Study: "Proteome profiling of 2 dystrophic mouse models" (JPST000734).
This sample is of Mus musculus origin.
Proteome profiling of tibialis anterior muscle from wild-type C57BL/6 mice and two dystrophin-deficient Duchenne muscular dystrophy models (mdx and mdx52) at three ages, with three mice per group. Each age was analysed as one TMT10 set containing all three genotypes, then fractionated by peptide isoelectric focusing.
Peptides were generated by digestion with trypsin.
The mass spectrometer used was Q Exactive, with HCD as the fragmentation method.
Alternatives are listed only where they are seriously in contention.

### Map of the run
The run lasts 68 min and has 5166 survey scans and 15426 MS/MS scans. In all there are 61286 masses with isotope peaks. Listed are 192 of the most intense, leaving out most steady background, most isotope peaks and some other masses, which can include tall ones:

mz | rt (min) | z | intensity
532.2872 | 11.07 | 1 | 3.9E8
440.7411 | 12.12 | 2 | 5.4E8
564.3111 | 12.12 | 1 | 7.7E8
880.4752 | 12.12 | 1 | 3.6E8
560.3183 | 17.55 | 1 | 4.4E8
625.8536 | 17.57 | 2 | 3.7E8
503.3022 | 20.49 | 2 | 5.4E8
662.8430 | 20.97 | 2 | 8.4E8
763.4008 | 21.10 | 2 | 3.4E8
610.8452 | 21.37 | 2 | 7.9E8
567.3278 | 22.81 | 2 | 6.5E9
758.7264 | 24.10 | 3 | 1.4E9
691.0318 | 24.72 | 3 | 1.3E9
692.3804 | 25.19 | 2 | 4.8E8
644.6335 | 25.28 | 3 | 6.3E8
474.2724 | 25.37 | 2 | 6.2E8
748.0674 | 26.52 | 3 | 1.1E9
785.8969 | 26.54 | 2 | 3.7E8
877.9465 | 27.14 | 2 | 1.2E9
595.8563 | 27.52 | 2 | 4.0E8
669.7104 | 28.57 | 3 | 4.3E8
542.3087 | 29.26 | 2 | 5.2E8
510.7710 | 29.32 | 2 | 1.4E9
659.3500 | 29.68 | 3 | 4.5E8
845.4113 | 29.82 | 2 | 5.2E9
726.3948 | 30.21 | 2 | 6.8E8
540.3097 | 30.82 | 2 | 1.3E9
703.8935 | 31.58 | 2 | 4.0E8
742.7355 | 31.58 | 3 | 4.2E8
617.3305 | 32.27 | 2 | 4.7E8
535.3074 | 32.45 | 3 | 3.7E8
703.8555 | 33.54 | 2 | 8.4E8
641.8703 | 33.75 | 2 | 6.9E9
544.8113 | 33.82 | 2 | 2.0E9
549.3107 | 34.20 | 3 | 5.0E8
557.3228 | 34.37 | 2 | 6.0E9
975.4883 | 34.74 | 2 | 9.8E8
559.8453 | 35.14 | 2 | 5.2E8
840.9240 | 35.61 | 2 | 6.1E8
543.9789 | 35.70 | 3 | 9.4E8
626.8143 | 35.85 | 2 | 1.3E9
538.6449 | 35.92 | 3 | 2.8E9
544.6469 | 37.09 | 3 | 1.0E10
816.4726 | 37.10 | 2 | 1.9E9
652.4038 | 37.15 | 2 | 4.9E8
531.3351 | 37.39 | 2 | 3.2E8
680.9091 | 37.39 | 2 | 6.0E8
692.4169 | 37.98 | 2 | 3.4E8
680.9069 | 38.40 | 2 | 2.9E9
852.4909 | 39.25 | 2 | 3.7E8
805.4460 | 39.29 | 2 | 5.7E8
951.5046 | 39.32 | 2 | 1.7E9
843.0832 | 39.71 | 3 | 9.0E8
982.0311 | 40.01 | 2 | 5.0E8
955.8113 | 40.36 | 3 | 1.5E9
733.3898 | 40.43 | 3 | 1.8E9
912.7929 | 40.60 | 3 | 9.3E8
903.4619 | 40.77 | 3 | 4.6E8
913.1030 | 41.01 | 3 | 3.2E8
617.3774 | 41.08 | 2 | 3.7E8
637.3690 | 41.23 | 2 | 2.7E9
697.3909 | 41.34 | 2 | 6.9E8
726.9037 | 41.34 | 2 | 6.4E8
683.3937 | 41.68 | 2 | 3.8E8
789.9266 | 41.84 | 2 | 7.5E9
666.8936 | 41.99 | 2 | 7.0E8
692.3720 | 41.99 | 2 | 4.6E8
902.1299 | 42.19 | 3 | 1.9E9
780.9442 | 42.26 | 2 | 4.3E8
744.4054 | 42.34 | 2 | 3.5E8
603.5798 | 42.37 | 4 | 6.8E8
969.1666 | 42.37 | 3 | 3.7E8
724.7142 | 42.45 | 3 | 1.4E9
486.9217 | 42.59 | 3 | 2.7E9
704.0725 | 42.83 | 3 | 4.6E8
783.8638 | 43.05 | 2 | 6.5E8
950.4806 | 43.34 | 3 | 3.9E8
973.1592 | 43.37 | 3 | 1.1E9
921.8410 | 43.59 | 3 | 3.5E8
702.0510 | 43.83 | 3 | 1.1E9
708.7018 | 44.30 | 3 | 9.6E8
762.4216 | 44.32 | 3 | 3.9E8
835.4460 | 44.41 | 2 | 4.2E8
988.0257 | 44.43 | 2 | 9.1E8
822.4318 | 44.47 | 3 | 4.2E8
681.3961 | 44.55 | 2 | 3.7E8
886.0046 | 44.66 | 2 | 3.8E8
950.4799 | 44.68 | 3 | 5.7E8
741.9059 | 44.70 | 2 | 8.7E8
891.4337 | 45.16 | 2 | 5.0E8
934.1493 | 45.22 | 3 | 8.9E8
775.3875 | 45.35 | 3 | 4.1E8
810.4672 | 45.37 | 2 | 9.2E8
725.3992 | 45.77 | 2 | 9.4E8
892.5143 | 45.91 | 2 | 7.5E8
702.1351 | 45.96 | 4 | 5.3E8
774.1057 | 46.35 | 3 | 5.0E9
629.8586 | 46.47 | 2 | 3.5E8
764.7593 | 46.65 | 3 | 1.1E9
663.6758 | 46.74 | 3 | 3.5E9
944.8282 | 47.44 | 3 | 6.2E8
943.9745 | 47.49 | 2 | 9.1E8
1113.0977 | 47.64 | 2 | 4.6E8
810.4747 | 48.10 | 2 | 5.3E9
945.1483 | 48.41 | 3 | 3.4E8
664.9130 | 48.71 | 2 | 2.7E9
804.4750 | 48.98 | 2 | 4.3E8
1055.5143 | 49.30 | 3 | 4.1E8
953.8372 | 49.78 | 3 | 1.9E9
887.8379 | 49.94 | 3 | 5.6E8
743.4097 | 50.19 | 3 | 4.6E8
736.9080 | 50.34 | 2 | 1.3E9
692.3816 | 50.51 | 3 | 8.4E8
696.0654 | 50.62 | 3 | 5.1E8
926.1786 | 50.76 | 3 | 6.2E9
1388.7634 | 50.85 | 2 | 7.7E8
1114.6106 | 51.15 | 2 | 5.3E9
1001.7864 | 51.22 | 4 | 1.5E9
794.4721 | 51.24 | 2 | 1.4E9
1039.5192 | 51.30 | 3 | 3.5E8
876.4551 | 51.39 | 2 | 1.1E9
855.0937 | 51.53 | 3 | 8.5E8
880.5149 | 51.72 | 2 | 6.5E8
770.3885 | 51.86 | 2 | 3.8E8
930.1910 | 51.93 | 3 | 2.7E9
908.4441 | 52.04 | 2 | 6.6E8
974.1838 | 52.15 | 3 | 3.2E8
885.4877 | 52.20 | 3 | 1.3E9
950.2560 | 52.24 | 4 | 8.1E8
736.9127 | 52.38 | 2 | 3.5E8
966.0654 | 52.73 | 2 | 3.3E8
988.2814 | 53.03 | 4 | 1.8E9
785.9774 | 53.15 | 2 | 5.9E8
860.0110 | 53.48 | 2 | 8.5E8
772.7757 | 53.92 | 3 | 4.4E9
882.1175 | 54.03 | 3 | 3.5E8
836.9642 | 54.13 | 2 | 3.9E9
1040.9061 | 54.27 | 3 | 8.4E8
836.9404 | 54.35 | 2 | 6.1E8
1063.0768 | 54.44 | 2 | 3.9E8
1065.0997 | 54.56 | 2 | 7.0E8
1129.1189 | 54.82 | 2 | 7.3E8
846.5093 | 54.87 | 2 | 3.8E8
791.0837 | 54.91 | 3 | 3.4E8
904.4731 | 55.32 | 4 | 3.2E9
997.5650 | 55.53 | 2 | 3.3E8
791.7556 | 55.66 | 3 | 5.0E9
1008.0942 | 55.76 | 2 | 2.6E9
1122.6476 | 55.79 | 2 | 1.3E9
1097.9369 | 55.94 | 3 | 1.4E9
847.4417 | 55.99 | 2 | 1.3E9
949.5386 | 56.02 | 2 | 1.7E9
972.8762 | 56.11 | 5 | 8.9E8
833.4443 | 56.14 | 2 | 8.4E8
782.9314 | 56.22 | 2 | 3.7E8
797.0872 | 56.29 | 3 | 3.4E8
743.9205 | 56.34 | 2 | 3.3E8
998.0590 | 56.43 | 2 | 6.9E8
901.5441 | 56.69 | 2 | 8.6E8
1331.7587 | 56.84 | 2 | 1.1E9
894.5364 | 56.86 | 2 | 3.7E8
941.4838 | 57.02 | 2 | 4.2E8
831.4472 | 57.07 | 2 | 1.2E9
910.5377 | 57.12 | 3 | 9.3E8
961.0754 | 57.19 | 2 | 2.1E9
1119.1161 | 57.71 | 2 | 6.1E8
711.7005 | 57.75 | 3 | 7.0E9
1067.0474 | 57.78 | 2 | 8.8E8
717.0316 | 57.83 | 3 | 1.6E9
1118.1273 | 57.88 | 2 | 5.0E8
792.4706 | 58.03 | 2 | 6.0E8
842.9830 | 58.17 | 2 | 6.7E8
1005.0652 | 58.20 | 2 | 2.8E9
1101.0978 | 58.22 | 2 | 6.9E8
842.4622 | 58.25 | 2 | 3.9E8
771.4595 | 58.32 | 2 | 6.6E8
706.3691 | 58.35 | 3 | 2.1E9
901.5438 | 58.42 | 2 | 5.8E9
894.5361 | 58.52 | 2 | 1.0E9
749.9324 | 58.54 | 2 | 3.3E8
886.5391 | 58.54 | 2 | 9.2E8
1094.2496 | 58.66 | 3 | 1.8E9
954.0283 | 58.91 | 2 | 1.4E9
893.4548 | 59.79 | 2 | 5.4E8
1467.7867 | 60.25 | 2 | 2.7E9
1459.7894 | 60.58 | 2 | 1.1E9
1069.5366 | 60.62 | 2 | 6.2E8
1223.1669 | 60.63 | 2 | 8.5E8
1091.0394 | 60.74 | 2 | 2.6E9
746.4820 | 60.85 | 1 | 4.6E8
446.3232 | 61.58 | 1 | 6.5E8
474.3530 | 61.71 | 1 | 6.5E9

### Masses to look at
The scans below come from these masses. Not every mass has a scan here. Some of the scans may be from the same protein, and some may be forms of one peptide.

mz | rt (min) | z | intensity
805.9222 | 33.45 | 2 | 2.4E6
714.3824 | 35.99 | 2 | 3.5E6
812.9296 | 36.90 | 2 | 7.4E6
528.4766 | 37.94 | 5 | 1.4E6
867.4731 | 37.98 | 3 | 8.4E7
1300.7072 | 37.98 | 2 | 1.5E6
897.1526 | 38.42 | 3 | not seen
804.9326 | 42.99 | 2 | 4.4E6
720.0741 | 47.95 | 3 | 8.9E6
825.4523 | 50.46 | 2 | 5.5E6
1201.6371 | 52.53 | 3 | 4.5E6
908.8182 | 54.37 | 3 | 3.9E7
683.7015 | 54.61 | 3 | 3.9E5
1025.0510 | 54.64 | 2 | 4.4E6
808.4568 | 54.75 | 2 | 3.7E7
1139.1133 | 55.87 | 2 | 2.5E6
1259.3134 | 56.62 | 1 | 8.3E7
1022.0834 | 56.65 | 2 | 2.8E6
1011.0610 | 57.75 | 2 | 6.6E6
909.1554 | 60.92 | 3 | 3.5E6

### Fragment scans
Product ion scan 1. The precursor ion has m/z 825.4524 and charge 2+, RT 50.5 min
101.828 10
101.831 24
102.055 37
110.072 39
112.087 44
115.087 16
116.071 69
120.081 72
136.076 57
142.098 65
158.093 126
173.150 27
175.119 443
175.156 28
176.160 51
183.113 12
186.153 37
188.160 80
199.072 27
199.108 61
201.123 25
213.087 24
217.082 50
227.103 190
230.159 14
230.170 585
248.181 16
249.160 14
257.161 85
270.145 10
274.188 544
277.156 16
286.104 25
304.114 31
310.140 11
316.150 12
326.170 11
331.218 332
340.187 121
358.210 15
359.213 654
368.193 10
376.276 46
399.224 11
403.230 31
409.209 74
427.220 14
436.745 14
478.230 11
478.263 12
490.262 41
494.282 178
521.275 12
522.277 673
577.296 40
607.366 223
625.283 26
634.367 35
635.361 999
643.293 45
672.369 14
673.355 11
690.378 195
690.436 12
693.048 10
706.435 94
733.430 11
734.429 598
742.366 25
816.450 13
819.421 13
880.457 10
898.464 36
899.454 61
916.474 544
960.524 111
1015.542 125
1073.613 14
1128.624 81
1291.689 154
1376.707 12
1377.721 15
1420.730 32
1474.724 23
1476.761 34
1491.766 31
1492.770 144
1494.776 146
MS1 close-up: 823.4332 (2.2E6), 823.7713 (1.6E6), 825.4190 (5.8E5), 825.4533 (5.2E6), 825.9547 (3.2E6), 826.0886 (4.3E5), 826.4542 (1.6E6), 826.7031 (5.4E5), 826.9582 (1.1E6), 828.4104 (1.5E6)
Best match: [TMT6plex]-EYLVPELSSEVR, very strong, 99%
Source protein: Glutamyl-tRNA(Gln) amidotransferase subunit A, mitochondrial (Qrsl1, Q9CZN8)
What each peak is: 102.055 immonium E, 112.087 immonium R-17, 136.076 immonium Y, 158.093 y_1-17, 175.119 y_1, 183.113 internal LS-18, 199.072 internal SE-18, 199.108 internal PE-28, 201.123 internal LS, 217.082 internal SE, 227.103 internal PE, 230.170 cleaved tag, 249.160 internal YL-28, 257.161 y_2-17, 274.188 y_2, 277.156 internal YL, 286.104 internal SSE-18, 304.114 internal SSE, 316.150 internal SEV, 326.170 internal VPE, 331.218 a_1, 340.187 internal PEL, 359.213 b_1, 403.230 y_3, 427.220 internal PELS, 490.262 y_4, 494.282 a_2, 522.277 b_2, 577.296 y_5, 607.366 a_3, 635.361 b_3, 643.293 internal PELSSE, 672.369 y_6-18, 673.355 y_6-17, 690.378 y_6, 706.435 a_4, 734.429 b_4, 816.450 p-18^2+, 819.421 y_7, 898.464 y_8-18, 899.454 y_8-17, 916.474 y_8, 960.524 b_6, 1015.542 y_9, 1073.613 b_7, 1128.624 y_10, 1291.689 y_11, 1376.707 b_10, 1377.721 b_10 isotope

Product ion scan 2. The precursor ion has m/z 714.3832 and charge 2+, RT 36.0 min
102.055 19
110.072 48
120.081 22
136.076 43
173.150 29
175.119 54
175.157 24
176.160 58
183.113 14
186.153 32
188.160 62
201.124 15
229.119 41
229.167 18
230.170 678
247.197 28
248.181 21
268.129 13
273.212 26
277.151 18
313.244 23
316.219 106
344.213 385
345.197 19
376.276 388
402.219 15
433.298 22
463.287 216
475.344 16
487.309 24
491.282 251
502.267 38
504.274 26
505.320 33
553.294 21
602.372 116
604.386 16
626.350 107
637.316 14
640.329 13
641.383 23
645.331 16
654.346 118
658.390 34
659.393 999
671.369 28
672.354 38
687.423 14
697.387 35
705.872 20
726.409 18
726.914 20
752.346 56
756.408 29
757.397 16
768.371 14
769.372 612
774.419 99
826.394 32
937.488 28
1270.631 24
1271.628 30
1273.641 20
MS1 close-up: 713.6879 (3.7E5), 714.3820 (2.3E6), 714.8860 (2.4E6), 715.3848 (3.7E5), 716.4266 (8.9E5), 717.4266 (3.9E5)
Best match: [TMT6plex]-NFYDGPEK[TMT6plex], very strong, 99%
Source protein: NADH dehydrogenase [ubiquinone] 1 beta subcomplex subunit 5, mitochondrial (Ndufb5, Q9CQH3)
What each peak is: 102.055 immonium E, 120.081 immonium F, 136.076 immonium Y, 230.170 cleaved tag, 316.219 a_1, 344.213 b_1, 376.276 y_1, 463.287 a_2, 487.309 y_2-18, 491.282 b_2, 505.320 y_2, 602.372 y_3, 626.350 a_3, 637.316 b_3-17, 641.383 y_4-18, 654.346 b_3, 659.393 y_4, 705.872 p-17^2+, 752.346 b_4-17, 756.408 y_5-18, 757.397 y_5-17, 769.372 b_4, 774.419 y_5, 826.394 b_5, 937.488 y_6

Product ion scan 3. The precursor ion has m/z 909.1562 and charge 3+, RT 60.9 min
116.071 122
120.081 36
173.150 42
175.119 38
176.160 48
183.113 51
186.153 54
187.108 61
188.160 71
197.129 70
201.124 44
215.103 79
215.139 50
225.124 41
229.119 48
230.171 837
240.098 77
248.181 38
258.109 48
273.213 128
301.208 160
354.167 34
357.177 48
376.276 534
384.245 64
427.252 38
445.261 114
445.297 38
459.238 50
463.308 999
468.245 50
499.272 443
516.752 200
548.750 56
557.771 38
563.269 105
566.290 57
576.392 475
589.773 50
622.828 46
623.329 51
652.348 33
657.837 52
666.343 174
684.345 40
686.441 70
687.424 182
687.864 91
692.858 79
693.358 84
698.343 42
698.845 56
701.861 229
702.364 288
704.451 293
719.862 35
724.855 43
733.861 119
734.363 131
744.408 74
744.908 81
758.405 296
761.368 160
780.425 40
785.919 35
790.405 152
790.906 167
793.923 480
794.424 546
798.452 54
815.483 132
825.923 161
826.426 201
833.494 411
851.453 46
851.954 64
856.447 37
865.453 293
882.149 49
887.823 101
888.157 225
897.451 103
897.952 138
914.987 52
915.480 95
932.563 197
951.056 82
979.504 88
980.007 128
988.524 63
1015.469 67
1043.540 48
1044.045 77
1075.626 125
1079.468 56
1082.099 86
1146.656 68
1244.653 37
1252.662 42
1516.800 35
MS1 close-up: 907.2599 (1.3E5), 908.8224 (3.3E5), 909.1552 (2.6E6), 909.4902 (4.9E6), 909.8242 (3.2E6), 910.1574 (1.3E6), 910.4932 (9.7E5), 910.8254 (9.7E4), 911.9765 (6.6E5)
Best match: [TMT6plex]-AM[Oxidation]DFDRDVLSALAE[Methyl]VEQLSK[TMT6plex], strong, 90%
Source protein: Laminin subunit beta-1 (Lamb1, P02469)
What each peak is: 120.081 immonium F, 230.171 cleaved tag, 273.213 a_1, 301.208 b_1, 357.177 internal VEQ, 376.276 y_1, 384.245 b_2-64, 427.252 internal LAE[Methyl]V, 445.297 y_2-18, 463.308 y_2, 499.272 b_3-64, 548.750 b_7^2+, 563.269 b_3, 576.392 y_3, 589.773 b_8-17^2+, 686.441 y_4-18, 687.424 y_4-17, 698.343 b_10^2+, 698.845 b_10^2+ isotope, 704.451 y_4, 724.855 b_11-18^2+, 733.861 b_11^2+, 734.363 b_11^2+ isotope, 761.368 b_5-64, 790.405 b_12^2+, 790.906 b_12^2+ isotope, 815.483 y_13^2+, 825.923 b_13^2+, 826.426 b_13^2+ isotope, 833.494 y_5, 887.823 p-64^3+, 888.157 p-64^3+ isotope, 897.451 b_14^2+, 897.952 b_14^2+ isotope, 932.563 y_6, 951.056 y_15^2+, 1075.626 y_7, 1079.468 b_7-17, 1082.099 y_17^2+, 1146.656 y_8, 1244.653 b_9-64

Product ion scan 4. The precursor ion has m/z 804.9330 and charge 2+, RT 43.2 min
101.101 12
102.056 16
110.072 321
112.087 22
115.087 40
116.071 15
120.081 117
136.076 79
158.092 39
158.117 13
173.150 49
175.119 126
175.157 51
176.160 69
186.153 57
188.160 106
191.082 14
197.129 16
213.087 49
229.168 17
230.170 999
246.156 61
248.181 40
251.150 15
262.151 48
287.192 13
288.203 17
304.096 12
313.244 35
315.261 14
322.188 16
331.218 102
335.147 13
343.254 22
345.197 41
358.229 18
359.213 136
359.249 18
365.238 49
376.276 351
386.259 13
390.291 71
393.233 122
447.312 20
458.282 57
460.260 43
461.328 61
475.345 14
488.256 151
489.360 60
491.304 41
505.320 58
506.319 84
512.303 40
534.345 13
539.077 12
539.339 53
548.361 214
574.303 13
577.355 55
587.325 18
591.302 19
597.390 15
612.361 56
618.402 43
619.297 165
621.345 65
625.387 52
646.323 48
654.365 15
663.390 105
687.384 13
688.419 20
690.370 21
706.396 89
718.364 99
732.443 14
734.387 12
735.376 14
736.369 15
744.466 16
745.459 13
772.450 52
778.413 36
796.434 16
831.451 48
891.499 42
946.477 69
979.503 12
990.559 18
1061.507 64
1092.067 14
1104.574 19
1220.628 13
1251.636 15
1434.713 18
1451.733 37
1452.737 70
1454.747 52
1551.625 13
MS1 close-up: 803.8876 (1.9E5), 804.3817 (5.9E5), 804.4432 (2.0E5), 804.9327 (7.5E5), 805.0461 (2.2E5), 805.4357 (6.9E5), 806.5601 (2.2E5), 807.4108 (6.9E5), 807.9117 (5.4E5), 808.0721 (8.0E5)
Best match: no peptide assigned

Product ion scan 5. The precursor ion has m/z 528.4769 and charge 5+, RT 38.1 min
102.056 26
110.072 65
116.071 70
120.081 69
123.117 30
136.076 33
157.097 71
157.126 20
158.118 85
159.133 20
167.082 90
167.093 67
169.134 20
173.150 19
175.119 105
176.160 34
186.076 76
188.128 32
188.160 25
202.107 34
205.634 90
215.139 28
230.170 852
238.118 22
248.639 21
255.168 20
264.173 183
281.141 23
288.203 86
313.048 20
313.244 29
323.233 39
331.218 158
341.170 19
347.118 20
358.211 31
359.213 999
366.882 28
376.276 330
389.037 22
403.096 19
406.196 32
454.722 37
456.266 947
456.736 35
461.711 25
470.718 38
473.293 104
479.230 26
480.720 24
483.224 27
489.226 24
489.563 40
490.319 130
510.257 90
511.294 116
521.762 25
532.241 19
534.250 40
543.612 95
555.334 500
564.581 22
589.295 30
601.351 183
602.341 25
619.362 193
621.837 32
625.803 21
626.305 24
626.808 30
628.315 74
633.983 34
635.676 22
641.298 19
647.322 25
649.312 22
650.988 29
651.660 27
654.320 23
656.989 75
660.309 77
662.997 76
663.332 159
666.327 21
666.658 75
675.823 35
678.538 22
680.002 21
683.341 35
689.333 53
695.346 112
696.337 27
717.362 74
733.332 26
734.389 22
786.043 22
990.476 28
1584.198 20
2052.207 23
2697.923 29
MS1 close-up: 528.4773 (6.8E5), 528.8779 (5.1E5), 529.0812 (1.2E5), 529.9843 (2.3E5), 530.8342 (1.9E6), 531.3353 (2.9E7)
Best match: [TMT6plex]-EPVPSAAEGK[TMT6plex]EELADENK[TMT6plex] plus a calcium ion in place of two protons (+37.947 Da), site not determined, strong, 90%
Source protein: Caveolae-associated protein 2 (Cavin2, Q63918)
What each peak is: 102.056 immonium E, 230.170 cleaved tag, 331.218 a_1, 359.213 b_1, 376.276 y_1, 456.266 b_2, 473.293 y_2-17, 490.319 y_2, 555.334 b_3, 601.351 y_3-18, 602.341 y_3-17, 619.362 y_3, 633.983 y_13^3+, 662.997 y_14^3+, 663.332 y_14^3+ isotope, 695.346 y_15^3+, 717.362 y_4-17, 734.389 y_4

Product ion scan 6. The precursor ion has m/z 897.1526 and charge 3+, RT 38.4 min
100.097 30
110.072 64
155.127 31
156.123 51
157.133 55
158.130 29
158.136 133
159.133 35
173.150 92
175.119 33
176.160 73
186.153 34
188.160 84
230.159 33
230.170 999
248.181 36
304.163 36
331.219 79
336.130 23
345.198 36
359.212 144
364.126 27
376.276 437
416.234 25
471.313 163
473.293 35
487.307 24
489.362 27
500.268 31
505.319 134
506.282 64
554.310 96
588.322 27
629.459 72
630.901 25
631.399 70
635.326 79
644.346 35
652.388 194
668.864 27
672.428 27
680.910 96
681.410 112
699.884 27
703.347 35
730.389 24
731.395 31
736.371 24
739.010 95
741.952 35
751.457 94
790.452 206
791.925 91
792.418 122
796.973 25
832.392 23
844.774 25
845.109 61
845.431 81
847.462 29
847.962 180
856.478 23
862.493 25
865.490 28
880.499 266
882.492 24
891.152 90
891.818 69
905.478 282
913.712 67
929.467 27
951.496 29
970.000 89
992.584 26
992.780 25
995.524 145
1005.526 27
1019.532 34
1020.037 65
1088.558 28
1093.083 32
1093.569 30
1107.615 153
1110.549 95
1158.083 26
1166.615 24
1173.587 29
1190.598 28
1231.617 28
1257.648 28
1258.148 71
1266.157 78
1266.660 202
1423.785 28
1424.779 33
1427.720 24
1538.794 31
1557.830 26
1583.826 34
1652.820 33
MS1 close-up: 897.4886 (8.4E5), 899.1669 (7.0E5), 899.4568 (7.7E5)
Best match: [TMT6plex]-EFEK[TMT6plex]DK[TMT6plex]DDDEVFEK[TMT6plex], very strong, 99%
Source protein: Eukaryotic translation initiation factor 4 gamma 1 (Eif4g1, Q6NZJ6)
What each peak is: 230.170 cleaved tag, 331.219 a_1, 359.212 b_1, 376.276 y_1, 473.293 internal K[TMT6plex]D, 487.307 y_2-18, 505.319 y_2, 506.282 b_2, 554.310 b_5^2+, 588.322 internal DK[TMT6plex]D, 635.326 b_3, 652.388 y_3, 703.347 internal DK[TMT6plex]DD, 751.457 y_4, 790.452 b_7^2+, 791.925 y_9^2+, 847.962 b_8^2+, 862.493 y_5-18, 880.499 y_5, 891.152 p-18^3+, 905.478 b_9^2+, 970.000 b_10^2+, 992.584 b_4, 995.524 y_6, 1019.532 b_11^2+, 1020.037 b_11^2+ isotope, 1107.615 b_5, 1110.549 y_7

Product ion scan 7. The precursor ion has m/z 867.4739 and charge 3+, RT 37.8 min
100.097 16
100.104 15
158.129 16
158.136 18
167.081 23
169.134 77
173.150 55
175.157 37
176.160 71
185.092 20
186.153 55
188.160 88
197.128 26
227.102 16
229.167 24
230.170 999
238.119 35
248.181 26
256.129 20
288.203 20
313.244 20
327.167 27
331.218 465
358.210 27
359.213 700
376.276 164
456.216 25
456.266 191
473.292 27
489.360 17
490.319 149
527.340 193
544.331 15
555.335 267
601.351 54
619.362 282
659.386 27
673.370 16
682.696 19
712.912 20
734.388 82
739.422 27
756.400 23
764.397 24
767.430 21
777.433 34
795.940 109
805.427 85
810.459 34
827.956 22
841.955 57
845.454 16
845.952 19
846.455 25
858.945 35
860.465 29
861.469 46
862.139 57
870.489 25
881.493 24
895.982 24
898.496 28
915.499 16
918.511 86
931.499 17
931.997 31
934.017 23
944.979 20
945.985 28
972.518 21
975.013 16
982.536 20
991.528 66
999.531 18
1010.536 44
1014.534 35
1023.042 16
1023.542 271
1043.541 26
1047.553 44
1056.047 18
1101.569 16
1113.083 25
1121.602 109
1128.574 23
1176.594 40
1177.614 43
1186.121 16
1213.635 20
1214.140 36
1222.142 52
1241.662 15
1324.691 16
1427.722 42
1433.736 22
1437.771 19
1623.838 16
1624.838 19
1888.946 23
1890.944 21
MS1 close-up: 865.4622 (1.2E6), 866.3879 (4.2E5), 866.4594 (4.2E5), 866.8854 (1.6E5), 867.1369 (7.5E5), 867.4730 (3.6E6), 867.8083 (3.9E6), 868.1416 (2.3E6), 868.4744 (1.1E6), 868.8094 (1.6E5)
Against scan 5, this peptide measures about 37.95 Da lighter. The peaks in common include that scan's b_1, b_2, b_3, y_1, y_2, y_3 and y_4. Shifted by that mass, divided by the ion's charge: that scan's y_15^3+ to 682.696.
Best match: [TMT6plex]-EPVPSAAEGK[TMT6plex]EELADENK[TMT6plex], very strong, 99%
Source protein: Caveolae-associated protein 2 (Cavin2, Q63918)
What each peak is: 167.081 internal PS-18, 169.134 internal PV-28, 185.092 internal PS, 197.128 internal PV, 230.170 cleaved tag, 238.119 internal PSA-18, 256.129 internal PSA, 327.167 internal PSAA, 331.218 a_1, 359.213 b_1, 376.276 y_1, 456.266 b_2, 473.292 y_2-17, 490.319 y_2, 527.340 a_3, 544.331 internal EGK[TMT6plex], 555.335 b_3, 601.351 y_3-18, 619.362 y_3, 673.370 internal EGK[TMT6plex]E, 682.696 y_15^3+, 712.912 b_10^2+, 734.388 y_4, 739.422 b_5, 767.430 y_9^2+, 777.433 b_11^2+, 795.940 y_10^2+, 805.427 y_5, 810.459 b_6, 841.955 b_12^2+, 860.465 y_11^2+, 861.469 p-18^3+, 881.493 b_7, 895.982 y_12^2+, 898.496 b_13^2+, 918.511 y_6, 931.499 y_13^2+, 931.997 y_13^2+ isotope, 934.017 b_14^2+, 975.013 y_14^2+, 982.536 a_8, 991.528 b_15^2+, 1010.536 b_8, 1014.534 y_15-18^2+, 1023.542 y_15^2+, 1047.553 y_7, 1056.047 b_16^2+, 1121.602 y_17^2+, 1176.594 y_8

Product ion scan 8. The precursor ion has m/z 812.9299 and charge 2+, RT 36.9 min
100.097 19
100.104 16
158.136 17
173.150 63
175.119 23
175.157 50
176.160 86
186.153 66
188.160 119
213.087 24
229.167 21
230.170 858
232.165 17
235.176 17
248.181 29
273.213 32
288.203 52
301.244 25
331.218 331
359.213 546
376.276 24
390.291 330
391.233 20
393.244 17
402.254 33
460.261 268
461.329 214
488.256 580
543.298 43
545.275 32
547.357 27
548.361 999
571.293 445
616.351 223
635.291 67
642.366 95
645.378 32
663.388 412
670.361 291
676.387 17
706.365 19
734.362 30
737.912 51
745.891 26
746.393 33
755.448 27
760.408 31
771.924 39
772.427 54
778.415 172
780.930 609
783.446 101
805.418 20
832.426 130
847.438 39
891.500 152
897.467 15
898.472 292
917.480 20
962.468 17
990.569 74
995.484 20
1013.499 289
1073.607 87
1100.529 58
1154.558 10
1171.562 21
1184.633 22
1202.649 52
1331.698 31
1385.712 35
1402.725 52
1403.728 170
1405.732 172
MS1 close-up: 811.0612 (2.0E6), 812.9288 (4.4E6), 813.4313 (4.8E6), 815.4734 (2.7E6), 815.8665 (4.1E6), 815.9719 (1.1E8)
Best match: no reliable match

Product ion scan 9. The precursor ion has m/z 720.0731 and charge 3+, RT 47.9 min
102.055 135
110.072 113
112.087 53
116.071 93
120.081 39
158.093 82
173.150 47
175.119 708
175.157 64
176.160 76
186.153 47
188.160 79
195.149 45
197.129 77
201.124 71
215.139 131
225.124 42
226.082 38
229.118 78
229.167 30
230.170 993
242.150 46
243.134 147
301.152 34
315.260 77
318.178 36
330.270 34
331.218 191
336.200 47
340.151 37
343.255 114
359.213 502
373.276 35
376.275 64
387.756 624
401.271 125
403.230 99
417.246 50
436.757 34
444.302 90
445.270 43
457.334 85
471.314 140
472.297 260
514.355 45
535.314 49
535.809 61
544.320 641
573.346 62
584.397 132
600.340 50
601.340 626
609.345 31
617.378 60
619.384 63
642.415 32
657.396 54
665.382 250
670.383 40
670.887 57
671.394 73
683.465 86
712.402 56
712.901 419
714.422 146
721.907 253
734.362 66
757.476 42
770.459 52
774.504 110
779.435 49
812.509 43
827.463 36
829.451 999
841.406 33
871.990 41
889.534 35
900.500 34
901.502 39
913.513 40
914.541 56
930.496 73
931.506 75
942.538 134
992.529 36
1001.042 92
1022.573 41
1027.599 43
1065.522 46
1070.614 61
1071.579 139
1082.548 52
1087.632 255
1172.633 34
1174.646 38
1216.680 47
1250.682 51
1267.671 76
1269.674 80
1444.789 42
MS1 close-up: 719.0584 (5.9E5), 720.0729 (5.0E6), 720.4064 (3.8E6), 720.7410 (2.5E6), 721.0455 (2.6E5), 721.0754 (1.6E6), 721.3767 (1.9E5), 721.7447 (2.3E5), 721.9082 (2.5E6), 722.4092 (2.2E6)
Best match: [TMT6plex]-EIEIDIEPTDK[TMT6plex]VE[Methyl]R, strong, 90%
Source protein: Ubiquitin-like protein NEDD8 (Nedd8, P29595)
What each peak is: 102.055 immonium E, 112.087 immonium R-17, 158.093 y_1-17, 175.119 y_1, 201.124 internal ID-28, 215.139 internal IE-28, 225.124 internal IE-18, 229.118 internal ID, 230.170 cleaved tag, 243.134 internal IE, 301.152 y_2-17, 318.178 y_2, 331.218 a_1, 359.213 b_1, 387.756 y_4^2+, 417.246 y_3, 436.757 y_5-17^2+, 444.302 a_2, 445.270 y_5^2+, 457.334 internal K[TMT6plex]V, 472.297 b_2, 535.314 y_7-18^2+, 535.809 y_7-17^2+, 544.320 y_7^2+, 573.346 a_3, 601.340 b_3, 665.382 y_9^2+, 671.394 internal PTDK[TMT6plex], 714.422 b_4, 757.476 y_4-17, 770.459 internal PTDK[TMT6plex]V, 774.504 y_4, 779.435 y_11^2+, 829.451 b_5, 889.534 y_5, 900.500 y_13^2+, 914.541 a_6, 942.538 b_6, 1070.614 y_7-17, 1071.579 b_7, 1087.632 y_7, 1216.680 y_8, 1269.674 b_9, 1444.789 y_10

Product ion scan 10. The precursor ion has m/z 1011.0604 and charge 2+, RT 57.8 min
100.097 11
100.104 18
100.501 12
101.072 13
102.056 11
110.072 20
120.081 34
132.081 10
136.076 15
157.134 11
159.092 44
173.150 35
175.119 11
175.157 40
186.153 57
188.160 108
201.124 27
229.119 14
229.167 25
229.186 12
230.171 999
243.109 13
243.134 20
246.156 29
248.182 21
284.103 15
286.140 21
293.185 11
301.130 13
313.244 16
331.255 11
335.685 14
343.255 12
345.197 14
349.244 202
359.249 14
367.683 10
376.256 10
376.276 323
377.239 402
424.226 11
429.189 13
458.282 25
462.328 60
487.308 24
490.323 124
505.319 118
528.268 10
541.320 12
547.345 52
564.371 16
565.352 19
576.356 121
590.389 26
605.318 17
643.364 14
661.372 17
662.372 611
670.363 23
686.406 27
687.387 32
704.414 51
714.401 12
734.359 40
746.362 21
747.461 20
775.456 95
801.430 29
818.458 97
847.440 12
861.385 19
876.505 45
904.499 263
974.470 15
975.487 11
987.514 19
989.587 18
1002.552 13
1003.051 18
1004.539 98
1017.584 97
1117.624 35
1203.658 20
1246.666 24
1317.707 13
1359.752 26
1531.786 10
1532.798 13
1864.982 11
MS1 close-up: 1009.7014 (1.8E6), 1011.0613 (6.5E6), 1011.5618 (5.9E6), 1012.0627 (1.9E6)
Best match: [TMT6plex]-FLGDIEIWNQAEK[TMT6plex], very strong, 99%
Source protein: Threonine--tRNA ligase 1, cytoplasmic (Tars1, Q9D0R2)
What each peak is: 101.072 immonium Q, 102.056 immonium E, 120.081 immonium F, 159.092 immonium W, 201.124 internal DI-28, 229.119 internal DI, 230.171 cleaved tag, 243.109 internal NQ, 243.134 internal IE, 286.140 internal LGD, 301.130 internal WN, 349.244 a_1, 359.249 y_1-17, 376.276 y_1, 377.239 b_1, 429.189 internal WNQ, 462.328 a_2, 487.308 y_2-18, 490.323 b_2, 505.319 y_2, 547.345 b_3, 576.356 y_3, 662.372 b_4, 686.406 y_4-18, 687.387 y_4-17, 704.414 y_4, 747.461 a_5, 775.456 b_5, 801.430 y_5-17, 818.458 y_5, 876.505 a_6, 904.499 b_6, 987.514 y_6-17, 989.587 a_7, 1002.552 p-17^2+, 1003.051 p-17^2+ isotope, 1004.539 y_6, 1017.584 b_7, 1117.624 y_7, 1203.658 b_8, 1246.666 y_8, 1317.707 b_9, 1359.752 y_9, 1531.786 y_11, 1532.798 y_11 isotope

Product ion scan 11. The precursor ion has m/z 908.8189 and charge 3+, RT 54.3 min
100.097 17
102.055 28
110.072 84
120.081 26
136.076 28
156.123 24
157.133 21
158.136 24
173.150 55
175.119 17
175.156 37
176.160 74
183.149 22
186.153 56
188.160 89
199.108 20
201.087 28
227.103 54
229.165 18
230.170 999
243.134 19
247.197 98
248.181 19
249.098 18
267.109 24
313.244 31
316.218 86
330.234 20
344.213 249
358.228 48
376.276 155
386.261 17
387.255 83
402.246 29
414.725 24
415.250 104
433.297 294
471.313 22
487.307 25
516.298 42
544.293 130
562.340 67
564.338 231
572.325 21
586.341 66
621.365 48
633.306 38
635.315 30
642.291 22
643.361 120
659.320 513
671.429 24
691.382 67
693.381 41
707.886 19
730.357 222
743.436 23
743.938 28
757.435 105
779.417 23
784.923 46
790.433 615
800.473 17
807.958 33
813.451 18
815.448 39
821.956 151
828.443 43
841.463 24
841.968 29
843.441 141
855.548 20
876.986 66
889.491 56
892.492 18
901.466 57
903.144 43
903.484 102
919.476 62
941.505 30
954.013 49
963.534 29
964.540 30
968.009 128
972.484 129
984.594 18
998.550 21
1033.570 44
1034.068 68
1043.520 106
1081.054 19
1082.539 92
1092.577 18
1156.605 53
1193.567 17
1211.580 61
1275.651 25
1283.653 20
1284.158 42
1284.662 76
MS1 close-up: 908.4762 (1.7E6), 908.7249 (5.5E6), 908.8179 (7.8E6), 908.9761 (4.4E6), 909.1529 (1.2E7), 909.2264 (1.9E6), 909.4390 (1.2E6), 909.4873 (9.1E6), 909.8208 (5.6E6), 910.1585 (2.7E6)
Best match: [TMT6plex]-NAEN[Deamidated]AIEALK[TMT6plex]EYEPEMGK[TMT6plex], very strong, 99%
Source protein: Sarcoplasmic/endoplasmic reticulum calcium ATPase 1 (Atp2a1, Q8R429) (or a close relative)
What each peak is: 102.055 immonium E, 136.076 immonium Y, 199.108 internal EP-28, 201.087 internal AE, 227.103 internal EP, 230.170 cleaved tag, 243.134 internal IE, 316.218 a_1, 344.213 b_1, 376.276 y_1, 387.255 a_2, 415.250 b_2, 433.297 y_2, 487.307 internal K[TMT6plex]E, 516.298 a_3, 544.293 b_3, 564.338 y_3, 642.291 b_4-17, 659.320 b_4, 671.429 internal EALK[TMT6plex], 693.381 y_4, 730.357 b_5, 757.435 b_10^2+, 779.417 internal K[TMT6plex]EYE, 784.923 y_9^2+, 790.433 y_5, 815.448 a_6, 821.956 b_11^2+, 841.463 y_10^2+, 841.968 y_10^2+ isotope, 843.441 b_6, 876.986 y_11^2+, 901.466 y_6-18, 903.144 p-17^3+, 903.484 b_12^2+, 919.476 y_6, 941.505 y_12^2+, 968.009 b_13^2+, 972.484 b_7, 1033.570 y_14^2+, 1034.068 y_14^2+ isotope, 1043.520 b_8, 1081.054 b_15^2+, 1082.539 y_7, 1156.605 b_9, 1193.567 y_8-18, 1211.580 y_8

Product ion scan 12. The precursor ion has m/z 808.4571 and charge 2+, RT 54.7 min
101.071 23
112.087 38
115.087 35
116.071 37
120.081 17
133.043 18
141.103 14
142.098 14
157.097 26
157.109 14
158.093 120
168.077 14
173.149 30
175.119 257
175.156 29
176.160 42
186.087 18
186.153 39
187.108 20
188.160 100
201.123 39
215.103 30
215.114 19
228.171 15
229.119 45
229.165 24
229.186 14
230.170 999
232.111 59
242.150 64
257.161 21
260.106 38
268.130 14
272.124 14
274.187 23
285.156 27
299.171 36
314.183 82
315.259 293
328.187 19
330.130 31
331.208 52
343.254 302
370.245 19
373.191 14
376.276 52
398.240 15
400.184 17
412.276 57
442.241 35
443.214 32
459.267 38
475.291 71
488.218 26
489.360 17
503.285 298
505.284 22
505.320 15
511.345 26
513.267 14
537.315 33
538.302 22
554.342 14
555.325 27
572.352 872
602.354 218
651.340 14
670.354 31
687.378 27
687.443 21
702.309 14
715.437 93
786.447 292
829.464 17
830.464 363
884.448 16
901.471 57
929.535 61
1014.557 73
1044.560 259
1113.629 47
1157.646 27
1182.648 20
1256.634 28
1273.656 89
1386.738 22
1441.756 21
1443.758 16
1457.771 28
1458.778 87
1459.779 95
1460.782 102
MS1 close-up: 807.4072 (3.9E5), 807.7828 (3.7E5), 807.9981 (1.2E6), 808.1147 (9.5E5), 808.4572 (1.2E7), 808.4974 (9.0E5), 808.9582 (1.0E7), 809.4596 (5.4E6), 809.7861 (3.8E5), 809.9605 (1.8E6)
Best match: [TMT6plex]-IC[Carbamidomethyl]VLDVDLQGVR, very strong, 99%
Source protein: Guanylate kinase (Guk1, Q64520)
What each peak is: 101.071 immonium Q, 112.087 immonium R-17, 133.043 immonium C(cam), 157.097 internal GV, 157.109 y_1-18, 158.093 y_1-17, 175.119 y_1, 186.087 internal QG, 187.108 internal DV-28, 201.123 internal LD-28, 215.103 internal DV, 229.119 internal LD, 230.170 cleaved tag, 232.111 internal C[Carbamidomethyl]V-28, 242.150 internal LQ, 257.161 y_2-17, 260.106 internal C[Carbamidomethyl]V, 274.187 y_2, 285.156 internal QGV, 299.171 internal LQG, 314.183 y_3-17, 315.259 a_1, 328.187 internal VLD, 330.130 internal DVD, 331.208 y_3, 343.254 b_1, 373.191 internal C[Carbamidomethyl]VL, 398.240 internal LQGV, 442.241 y_4-17, 443.214 internal LDVD, 459.267 y_4, 475.291 a_2, 488.218 internal C[Carbamidomethyl]VLD, 503.285 b_2, 555.325 y_5-17, 572.352 y_5, 602.354 b_3, 670.354 y_6-17, 687.378 y_6, 687.443 a_4, 715.437 b_4, 786.447 y_7, 830.464 b_5, 884.448 y_8-17, 901.471 y_8, 929.535 b_6, 1014.557 y_9, 1044.560 b_7, 1113.629 y_10, 1157.646 b_8, 1256.634 y_11-17, 1273.656 y_11

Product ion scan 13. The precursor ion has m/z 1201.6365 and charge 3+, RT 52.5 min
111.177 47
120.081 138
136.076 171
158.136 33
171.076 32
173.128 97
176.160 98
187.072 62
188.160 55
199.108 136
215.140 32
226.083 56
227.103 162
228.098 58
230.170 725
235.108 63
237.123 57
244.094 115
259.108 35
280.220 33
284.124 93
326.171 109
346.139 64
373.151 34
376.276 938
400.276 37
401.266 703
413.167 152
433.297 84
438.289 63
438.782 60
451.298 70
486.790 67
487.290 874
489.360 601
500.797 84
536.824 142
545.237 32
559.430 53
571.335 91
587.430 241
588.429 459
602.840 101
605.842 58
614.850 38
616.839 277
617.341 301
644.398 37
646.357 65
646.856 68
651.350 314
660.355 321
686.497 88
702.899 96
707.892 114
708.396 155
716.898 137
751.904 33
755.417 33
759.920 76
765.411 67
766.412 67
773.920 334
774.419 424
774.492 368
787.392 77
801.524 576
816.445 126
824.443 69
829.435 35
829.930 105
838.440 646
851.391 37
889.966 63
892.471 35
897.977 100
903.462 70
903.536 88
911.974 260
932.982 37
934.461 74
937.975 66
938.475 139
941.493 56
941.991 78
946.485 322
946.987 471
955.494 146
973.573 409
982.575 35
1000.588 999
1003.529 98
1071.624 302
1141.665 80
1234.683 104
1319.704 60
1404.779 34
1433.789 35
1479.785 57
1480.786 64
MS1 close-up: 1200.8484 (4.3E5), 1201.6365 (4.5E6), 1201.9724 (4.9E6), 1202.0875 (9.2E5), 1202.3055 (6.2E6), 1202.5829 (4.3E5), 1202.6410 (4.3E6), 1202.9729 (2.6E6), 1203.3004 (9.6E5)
Best match: [TMT6plex]-K[TMT6plex]VDGDVC[Carbamidomethyl]SLNEFSITGSTYAPEGEVLK[TMT6plex], very strong, 99%
Source protein: Sarcoplasmic/endoplasmic reticulum calcium ATPase 1 (Atp2a1, Q8R429)
What each peak is: 120.081 immonium F, 136.076 immonium Y, 187.072 internal EG, 199.108 internal PE-28, 215.140 internal IT, 226.083 internal NE-18, 227.103 internal PE, 230.170 cleaved tag, 235.108 internal FS, 244.094 internal NE, 284.124 internal PEG, 376.276 y_1, 401.266 b_3^2+, 413.167 internal PEGE, 487.290 b_5^2+, 489.360 y_2, 500.797 y_7^2+, 536.824 b_6^2+, 559.430 a_1, 587.430 b_1, 588.429 y_3, 616.839 b_7^2+, 617.341 b_7^2+ isotope, 651.350 b_8-18^2+, 660.355 b_8^2+, 686.497 b_2, 707.892 b_9-18^2+, 708.396 b_9-18^2+ isotope, 716.898 b_9^2+, 765.411 b_10-17^2+, 773.920 b_10^2+, 774.419 b_10^2+ isotope, 774.492 y_5, 801.524 b_3, 829.435 b_11-18^2+, 829.930 b_11-17^2+, 838.440 b_11^2+, 903.462 b_12-17^2+, 903.536 y_6, 911.974 b_12^2+, 946.485 b_13-18^2+, 946.987 b_13-18^2+ isotope, 955.494 b_13^2+, 973.573 b_5, 982.575 y_7-18, 1000.588 y_7, 1003.529 b_14-17^2+, 1071.624 y_8, 1234.683 y_9, 1319.704 b_8, 1479.785 y_12, 1480.786 y_12 isotope

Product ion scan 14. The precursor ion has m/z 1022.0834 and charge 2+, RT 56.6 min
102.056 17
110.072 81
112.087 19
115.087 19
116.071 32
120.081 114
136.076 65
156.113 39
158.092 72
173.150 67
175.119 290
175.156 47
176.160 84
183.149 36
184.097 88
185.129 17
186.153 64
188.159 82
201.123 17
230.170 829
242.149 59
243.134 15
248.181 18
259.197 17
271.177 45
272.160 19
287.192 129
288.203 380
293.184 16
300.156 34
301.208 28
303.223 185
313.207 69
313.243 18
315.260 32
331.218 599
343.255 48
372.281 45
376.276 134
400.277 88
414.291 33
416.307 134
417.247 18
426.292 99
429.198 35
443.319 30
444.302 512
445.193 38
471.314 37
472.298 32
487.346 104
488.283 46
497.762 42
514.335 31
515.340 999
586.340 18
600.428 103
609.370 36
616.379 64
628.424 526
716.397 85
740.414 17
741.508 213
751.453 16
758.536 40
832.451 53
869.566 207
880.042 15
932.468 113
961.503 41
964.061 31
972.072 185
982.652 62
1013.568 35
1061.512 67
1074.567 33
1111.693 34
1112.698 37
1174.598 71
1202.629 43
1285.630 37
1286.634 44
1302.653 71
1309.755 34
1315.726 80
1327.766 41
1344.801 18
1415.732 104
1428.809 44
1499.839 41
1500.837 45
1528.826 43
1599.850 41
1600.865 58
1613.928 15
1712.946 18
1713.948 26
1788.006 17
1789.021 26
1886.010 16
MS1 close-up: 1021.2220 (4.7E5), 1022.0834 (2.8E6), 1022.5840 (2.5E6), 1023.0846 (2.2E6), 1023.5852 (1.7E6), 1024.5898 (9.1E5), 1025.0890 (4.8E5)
Best match: [TMT6plex]-TLAILQIESEK[Succinyl]AELR, strong, 90%
Source protein: NADH dehydrogenase [ubiquinone] 1 beta subcomplex subunit 5, mitochondrial (Ndufb5, Q9CQH3)
What each peak is: 102.056 immonium E, 112.087 immonium R-17, 158.092 y_1-17, 175.119 y_1, 185.129 internal LA, 230.170 cleaved tag, 242.149 internal LQ, 243.134 internal IE, 271.177 y_2-17, 272.160 internal K[Succinyl]A-28, 288.203 y_2, 300.156 internal K[Succinyl]A, 303.223 a_1, 331.218 b_1, 416.307 a_2, 417.247 y_3, 426.292 b_2-18, 429.198 internal EK[Succinyl]A, 444.302 b_2, 445.193 internal SEK[Succinyl], 487.346 a_3, 488.283 y_4, 515.340 b_3, 600.428 a_4, 628.424 b_4, 716.397 y_5, 741.508 b_5, 869.566 b_6, 932.468 y_7, 982.652 b_7, 1013.568 p-17^2+, 1061.512 y_8, 1111.693 b_8, 1112.698 b_8 isotope, 1174.598 y_9, 1285.630 y_10-17, 1286.634 y_10-17 isotope, 1302.653 y_10, 1309.755 b_10-18, 1327.766 b_10, 1415.732 y_11, 1528.826 y_12, 1599.850 y_13, 1600.865 y_13 isotope, 1712.946 y_14, 1713.948 y_14 isotope

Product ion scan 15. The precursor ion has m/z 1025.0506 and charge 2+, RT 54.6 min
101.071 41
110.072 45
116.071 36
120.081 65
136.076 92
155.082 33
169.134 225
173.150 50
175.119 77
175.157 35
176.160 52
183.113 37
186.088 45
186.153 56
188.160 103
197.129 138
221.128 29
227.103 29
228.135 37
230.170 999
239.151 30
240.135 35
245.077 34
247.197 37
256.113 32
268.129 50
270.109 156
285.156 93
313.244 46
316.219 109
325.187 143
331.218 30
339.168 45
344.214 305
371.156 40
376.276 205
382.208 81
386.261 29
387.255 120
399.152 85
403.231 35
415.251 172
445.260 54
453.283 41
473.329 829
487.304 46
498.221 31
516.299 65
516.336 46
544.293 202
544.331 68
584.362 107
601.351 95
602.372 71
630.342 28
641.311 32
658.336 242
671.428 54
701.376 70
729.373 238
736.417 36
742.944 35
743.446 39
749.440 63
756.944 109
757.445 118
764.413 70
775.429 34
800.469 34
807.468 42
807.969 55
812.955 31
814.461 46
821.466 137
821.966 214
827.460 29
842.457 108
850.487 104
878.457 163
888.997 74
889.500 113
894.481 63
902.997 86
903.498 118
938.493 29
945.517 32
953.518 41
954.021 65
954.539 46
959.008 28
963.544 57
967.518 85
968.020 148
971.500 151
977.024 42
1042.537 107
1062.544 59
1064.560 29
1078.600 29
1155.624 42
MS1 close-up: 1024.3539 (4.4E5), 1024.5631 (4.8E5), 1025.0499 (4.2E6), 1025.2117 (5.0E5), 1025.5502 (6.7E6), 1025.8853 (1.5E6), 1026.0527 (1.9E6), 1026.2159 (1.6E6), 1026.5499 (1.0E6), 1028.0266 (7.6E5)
Relative to scan 11, this peptide measures about 675.35 Da lighter. Recurring here: scan 11's b_1, b_2 and b_3.
Best match: [TMT6plex]-NAENAIEALK[TMT6plex]EYEP, very strong, 99%
Source protein: Sarcoplasmic/endoplasmic reticulum calcium ATPase 1 (Atp2a1, Q8R429) (or a close relative)
What each peak is: 116.071 y_1, 136.076 immonium Y, 227.103 y_2-18, 230.170 cleaved tag, 316.219 a_1, 344.214 b_1, 387.255 a_2, 415.251 b_2, 516.299 a_3, 544.293 b_3, 630.342 a_4, 641.311 b_4-17, 658.336 b_4, 671.428 internal EALK[TMT6plex], 701.376 a_5, 729.373 b_5, 756.944 b_10^2+, 757.445 b_10^2+ isotope, 812.955 b_11-17^2+, 814.461 a_6, 821.466 b_11^2+, 821.966 b_11^2+ isotope, 842.457 b_6, 894.481 y_5, 902.997 b_12^2+, 903.498 b_12^2+ isotope, 959.008 b_13-17^2+, 967.518 b_13^2+, 968.020 b_13^2+ isotope, 971.500 b_7, 1042.537 b_8, 1078.600 y_7, 1155.624 b_9

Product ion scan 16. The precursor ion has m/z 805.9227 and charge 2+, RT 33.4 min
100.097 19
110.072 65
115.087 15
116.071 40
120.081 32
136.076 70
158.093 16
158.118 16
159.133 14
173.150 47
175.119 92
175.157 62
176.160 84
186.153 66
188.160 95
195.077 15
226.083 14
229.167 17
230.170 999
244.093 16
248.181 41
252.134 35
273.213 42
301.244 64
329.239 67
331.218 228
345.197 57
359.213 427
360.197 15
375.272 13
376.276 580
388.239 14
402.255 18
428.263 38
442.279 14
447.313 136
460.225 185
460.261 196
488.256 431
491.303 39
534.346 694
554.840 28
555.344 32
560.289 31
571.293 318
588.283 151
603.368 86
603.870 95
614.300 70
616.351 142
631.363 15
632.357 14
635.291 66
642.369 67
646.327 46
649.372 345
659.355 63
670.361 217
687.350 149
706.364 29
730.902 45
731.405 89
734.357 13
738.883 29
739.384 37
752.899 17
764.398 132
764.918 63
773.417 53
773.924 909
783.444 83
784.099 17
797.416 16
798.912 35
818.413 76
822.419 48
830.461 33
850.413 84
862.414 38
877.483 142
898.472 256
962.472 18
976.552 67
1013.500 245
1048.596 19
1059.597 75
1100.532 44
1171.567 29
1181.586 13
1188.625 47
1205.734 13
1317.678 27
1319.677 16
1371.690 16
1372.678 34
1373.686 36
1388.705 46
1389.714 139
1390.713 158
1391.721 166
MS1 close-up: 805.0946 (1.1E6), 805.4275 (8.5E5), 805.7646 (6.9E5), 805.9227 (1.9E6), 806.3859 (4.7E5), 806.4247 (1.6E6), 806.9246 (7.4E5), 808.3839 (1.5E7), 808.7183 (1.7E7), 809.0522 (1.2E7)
Best match: [TMT6plex]-EEM[Oxidation]VLDDSAK[TMT6plex], very strong, 99%
Source protein: Sarcoplasmic/endoplasmic reticulum calcium ATPase 1 (Atp2a1, Q8R429)
What each peak is: 230.170 cleaved tag, 331.218 a_1, 359.213 b_1, 360.197 internal M[Oxidation]VL, 376.276 y_1, 447.313 y_2, 460.261 a_2, 488.256 b_2, 534.346 y_3, 571.293 b_3-64, 631.363 y_4-18, 635.291 b_3, 649.372 y_4, 670.361 b_4-64, 706.364 a_4, 734.357 b_4, 764.398 y_5, 773.924 p-64^2+, 783.444 b_5-64, 797.416 p-17^2+, 877.483 y_6, 898.472 b_6-64, 962.472 b_6, 976.552 y_7, 1013.500 b_7-64, 1100.532 b_8-64, 1171.567 b_9-64, 1188.625 y_9-64

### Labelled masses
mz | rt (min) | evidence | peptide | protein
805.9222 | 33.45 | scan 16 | [TMT6plex]-EEM[Oxidation]VLDDSAK[TMT6plex] | Atp2a1
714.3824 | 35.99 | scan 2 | [TMT6plex]-NFYDGPEK[TMT6plex] | Ndufb5
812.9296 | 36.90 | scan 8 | unknown | -
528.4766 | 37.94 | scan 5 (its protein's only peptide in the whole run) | [TMT6plex]-EPVPSAAEGK[TMT6plex]EELADENK[TMT6plex] with a calcium ion in place of two protons (+37.947 Da) (unlocalised) | Cavin2 (rests on one peptide)
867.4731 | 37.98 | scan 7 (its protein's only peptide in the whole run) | [TMT6plex]-EPVPSAAEGK[TMT6plex]EELADENK[TMT6plex] | Cavin2 (rests on one peptide)
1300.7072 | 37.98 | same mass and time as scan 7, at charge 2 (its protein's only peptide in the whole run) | [TMT6plex]-EPVPSAAEGK[TMT6plex]EELADENK[TMT6plex] | Cavin2 (rests on one peptide)
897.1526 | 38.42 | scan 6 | [TMT6plex]-EFEK[TMT6plex]DK[TMT6plex]DDDEVFEK[TMT6plex] | Eif4g1
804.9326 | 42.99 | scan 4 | unknown | -
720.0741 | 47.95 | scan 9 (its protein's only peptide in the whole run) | [TMT6plex]-EIEIDIEPTDK[TMT6plex]VE[Methyl]R | Nedd8 (rests on one peptide)
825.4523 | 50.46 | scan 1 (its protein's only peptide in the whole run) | [TMT6plex]-EYLVPELSSEVR | Qrsl1 (rests on one peptide)
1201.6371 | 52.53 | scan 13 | [TMT6plex]-K[TMT6plex]VDGDVC[Carbamidomethyl]SLNEFSITGSTYAPEGEVLK[TMT6plex] | Atp2a1
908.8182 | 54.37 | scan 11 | [TMT6plex]-NAEN[Deamidated]AIEALK[TMT6plex]EYEPEMGK[TMT6plex] | Atp2a1 (or a close relative)
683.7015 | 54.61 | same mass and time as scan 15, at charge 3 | [TMT6plex]-NAENAIEALK[TMT6plex]EYEP | Atp2a1 (or a close relative)
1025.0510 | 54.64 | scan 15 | [TMT6plex]-NAENAIEALK[TMT6plex]EYEP | Atp2a1 (or a close relative)
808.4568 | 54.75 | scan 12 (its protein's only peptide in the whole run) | [TMT6plex]-IC[Carbamidomethyl]VLDVDLQGVR | Guk1 (rests on one peptide)
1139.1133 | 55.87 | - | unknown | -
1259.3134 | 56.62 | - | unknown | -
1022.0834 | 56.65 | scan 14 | [TMT6plex]-TLAILQIESEK[Succinyl]AELR | Ndufb5
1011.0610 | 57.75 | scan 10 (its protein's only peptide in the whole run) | [TMT6plex]-FLGDIEIWNQAEK[TMT6plex] | Tars1 (rests on one peptide)
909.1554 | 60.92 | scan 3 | [TMT6plex]-AM[Oxidation]DFDRDVLSALAE[Methyl]VEQLSK[TMT6plex] | Lamb1

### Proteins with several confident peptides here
- Scans 2 and 14: 2 peptides of NADH dehydrogenase [ubiquinone] 1 beta subcomplex subunit 5, mitochondrial (Ndufb5, Q9CQH3). These scans cover residues 124-131 and 136-150 of its 189 residues.
- Scans 11, 13, 15 and 16: 4 peptides of Sarcoplasmic/endoplasmic reticulum calcium ATPase 1 (Atp2a1, Q8R429). These scans cover residues 111-128, 371-397 and 574-583 of its 994 residues. 2 of the peptides could also come from a close relative.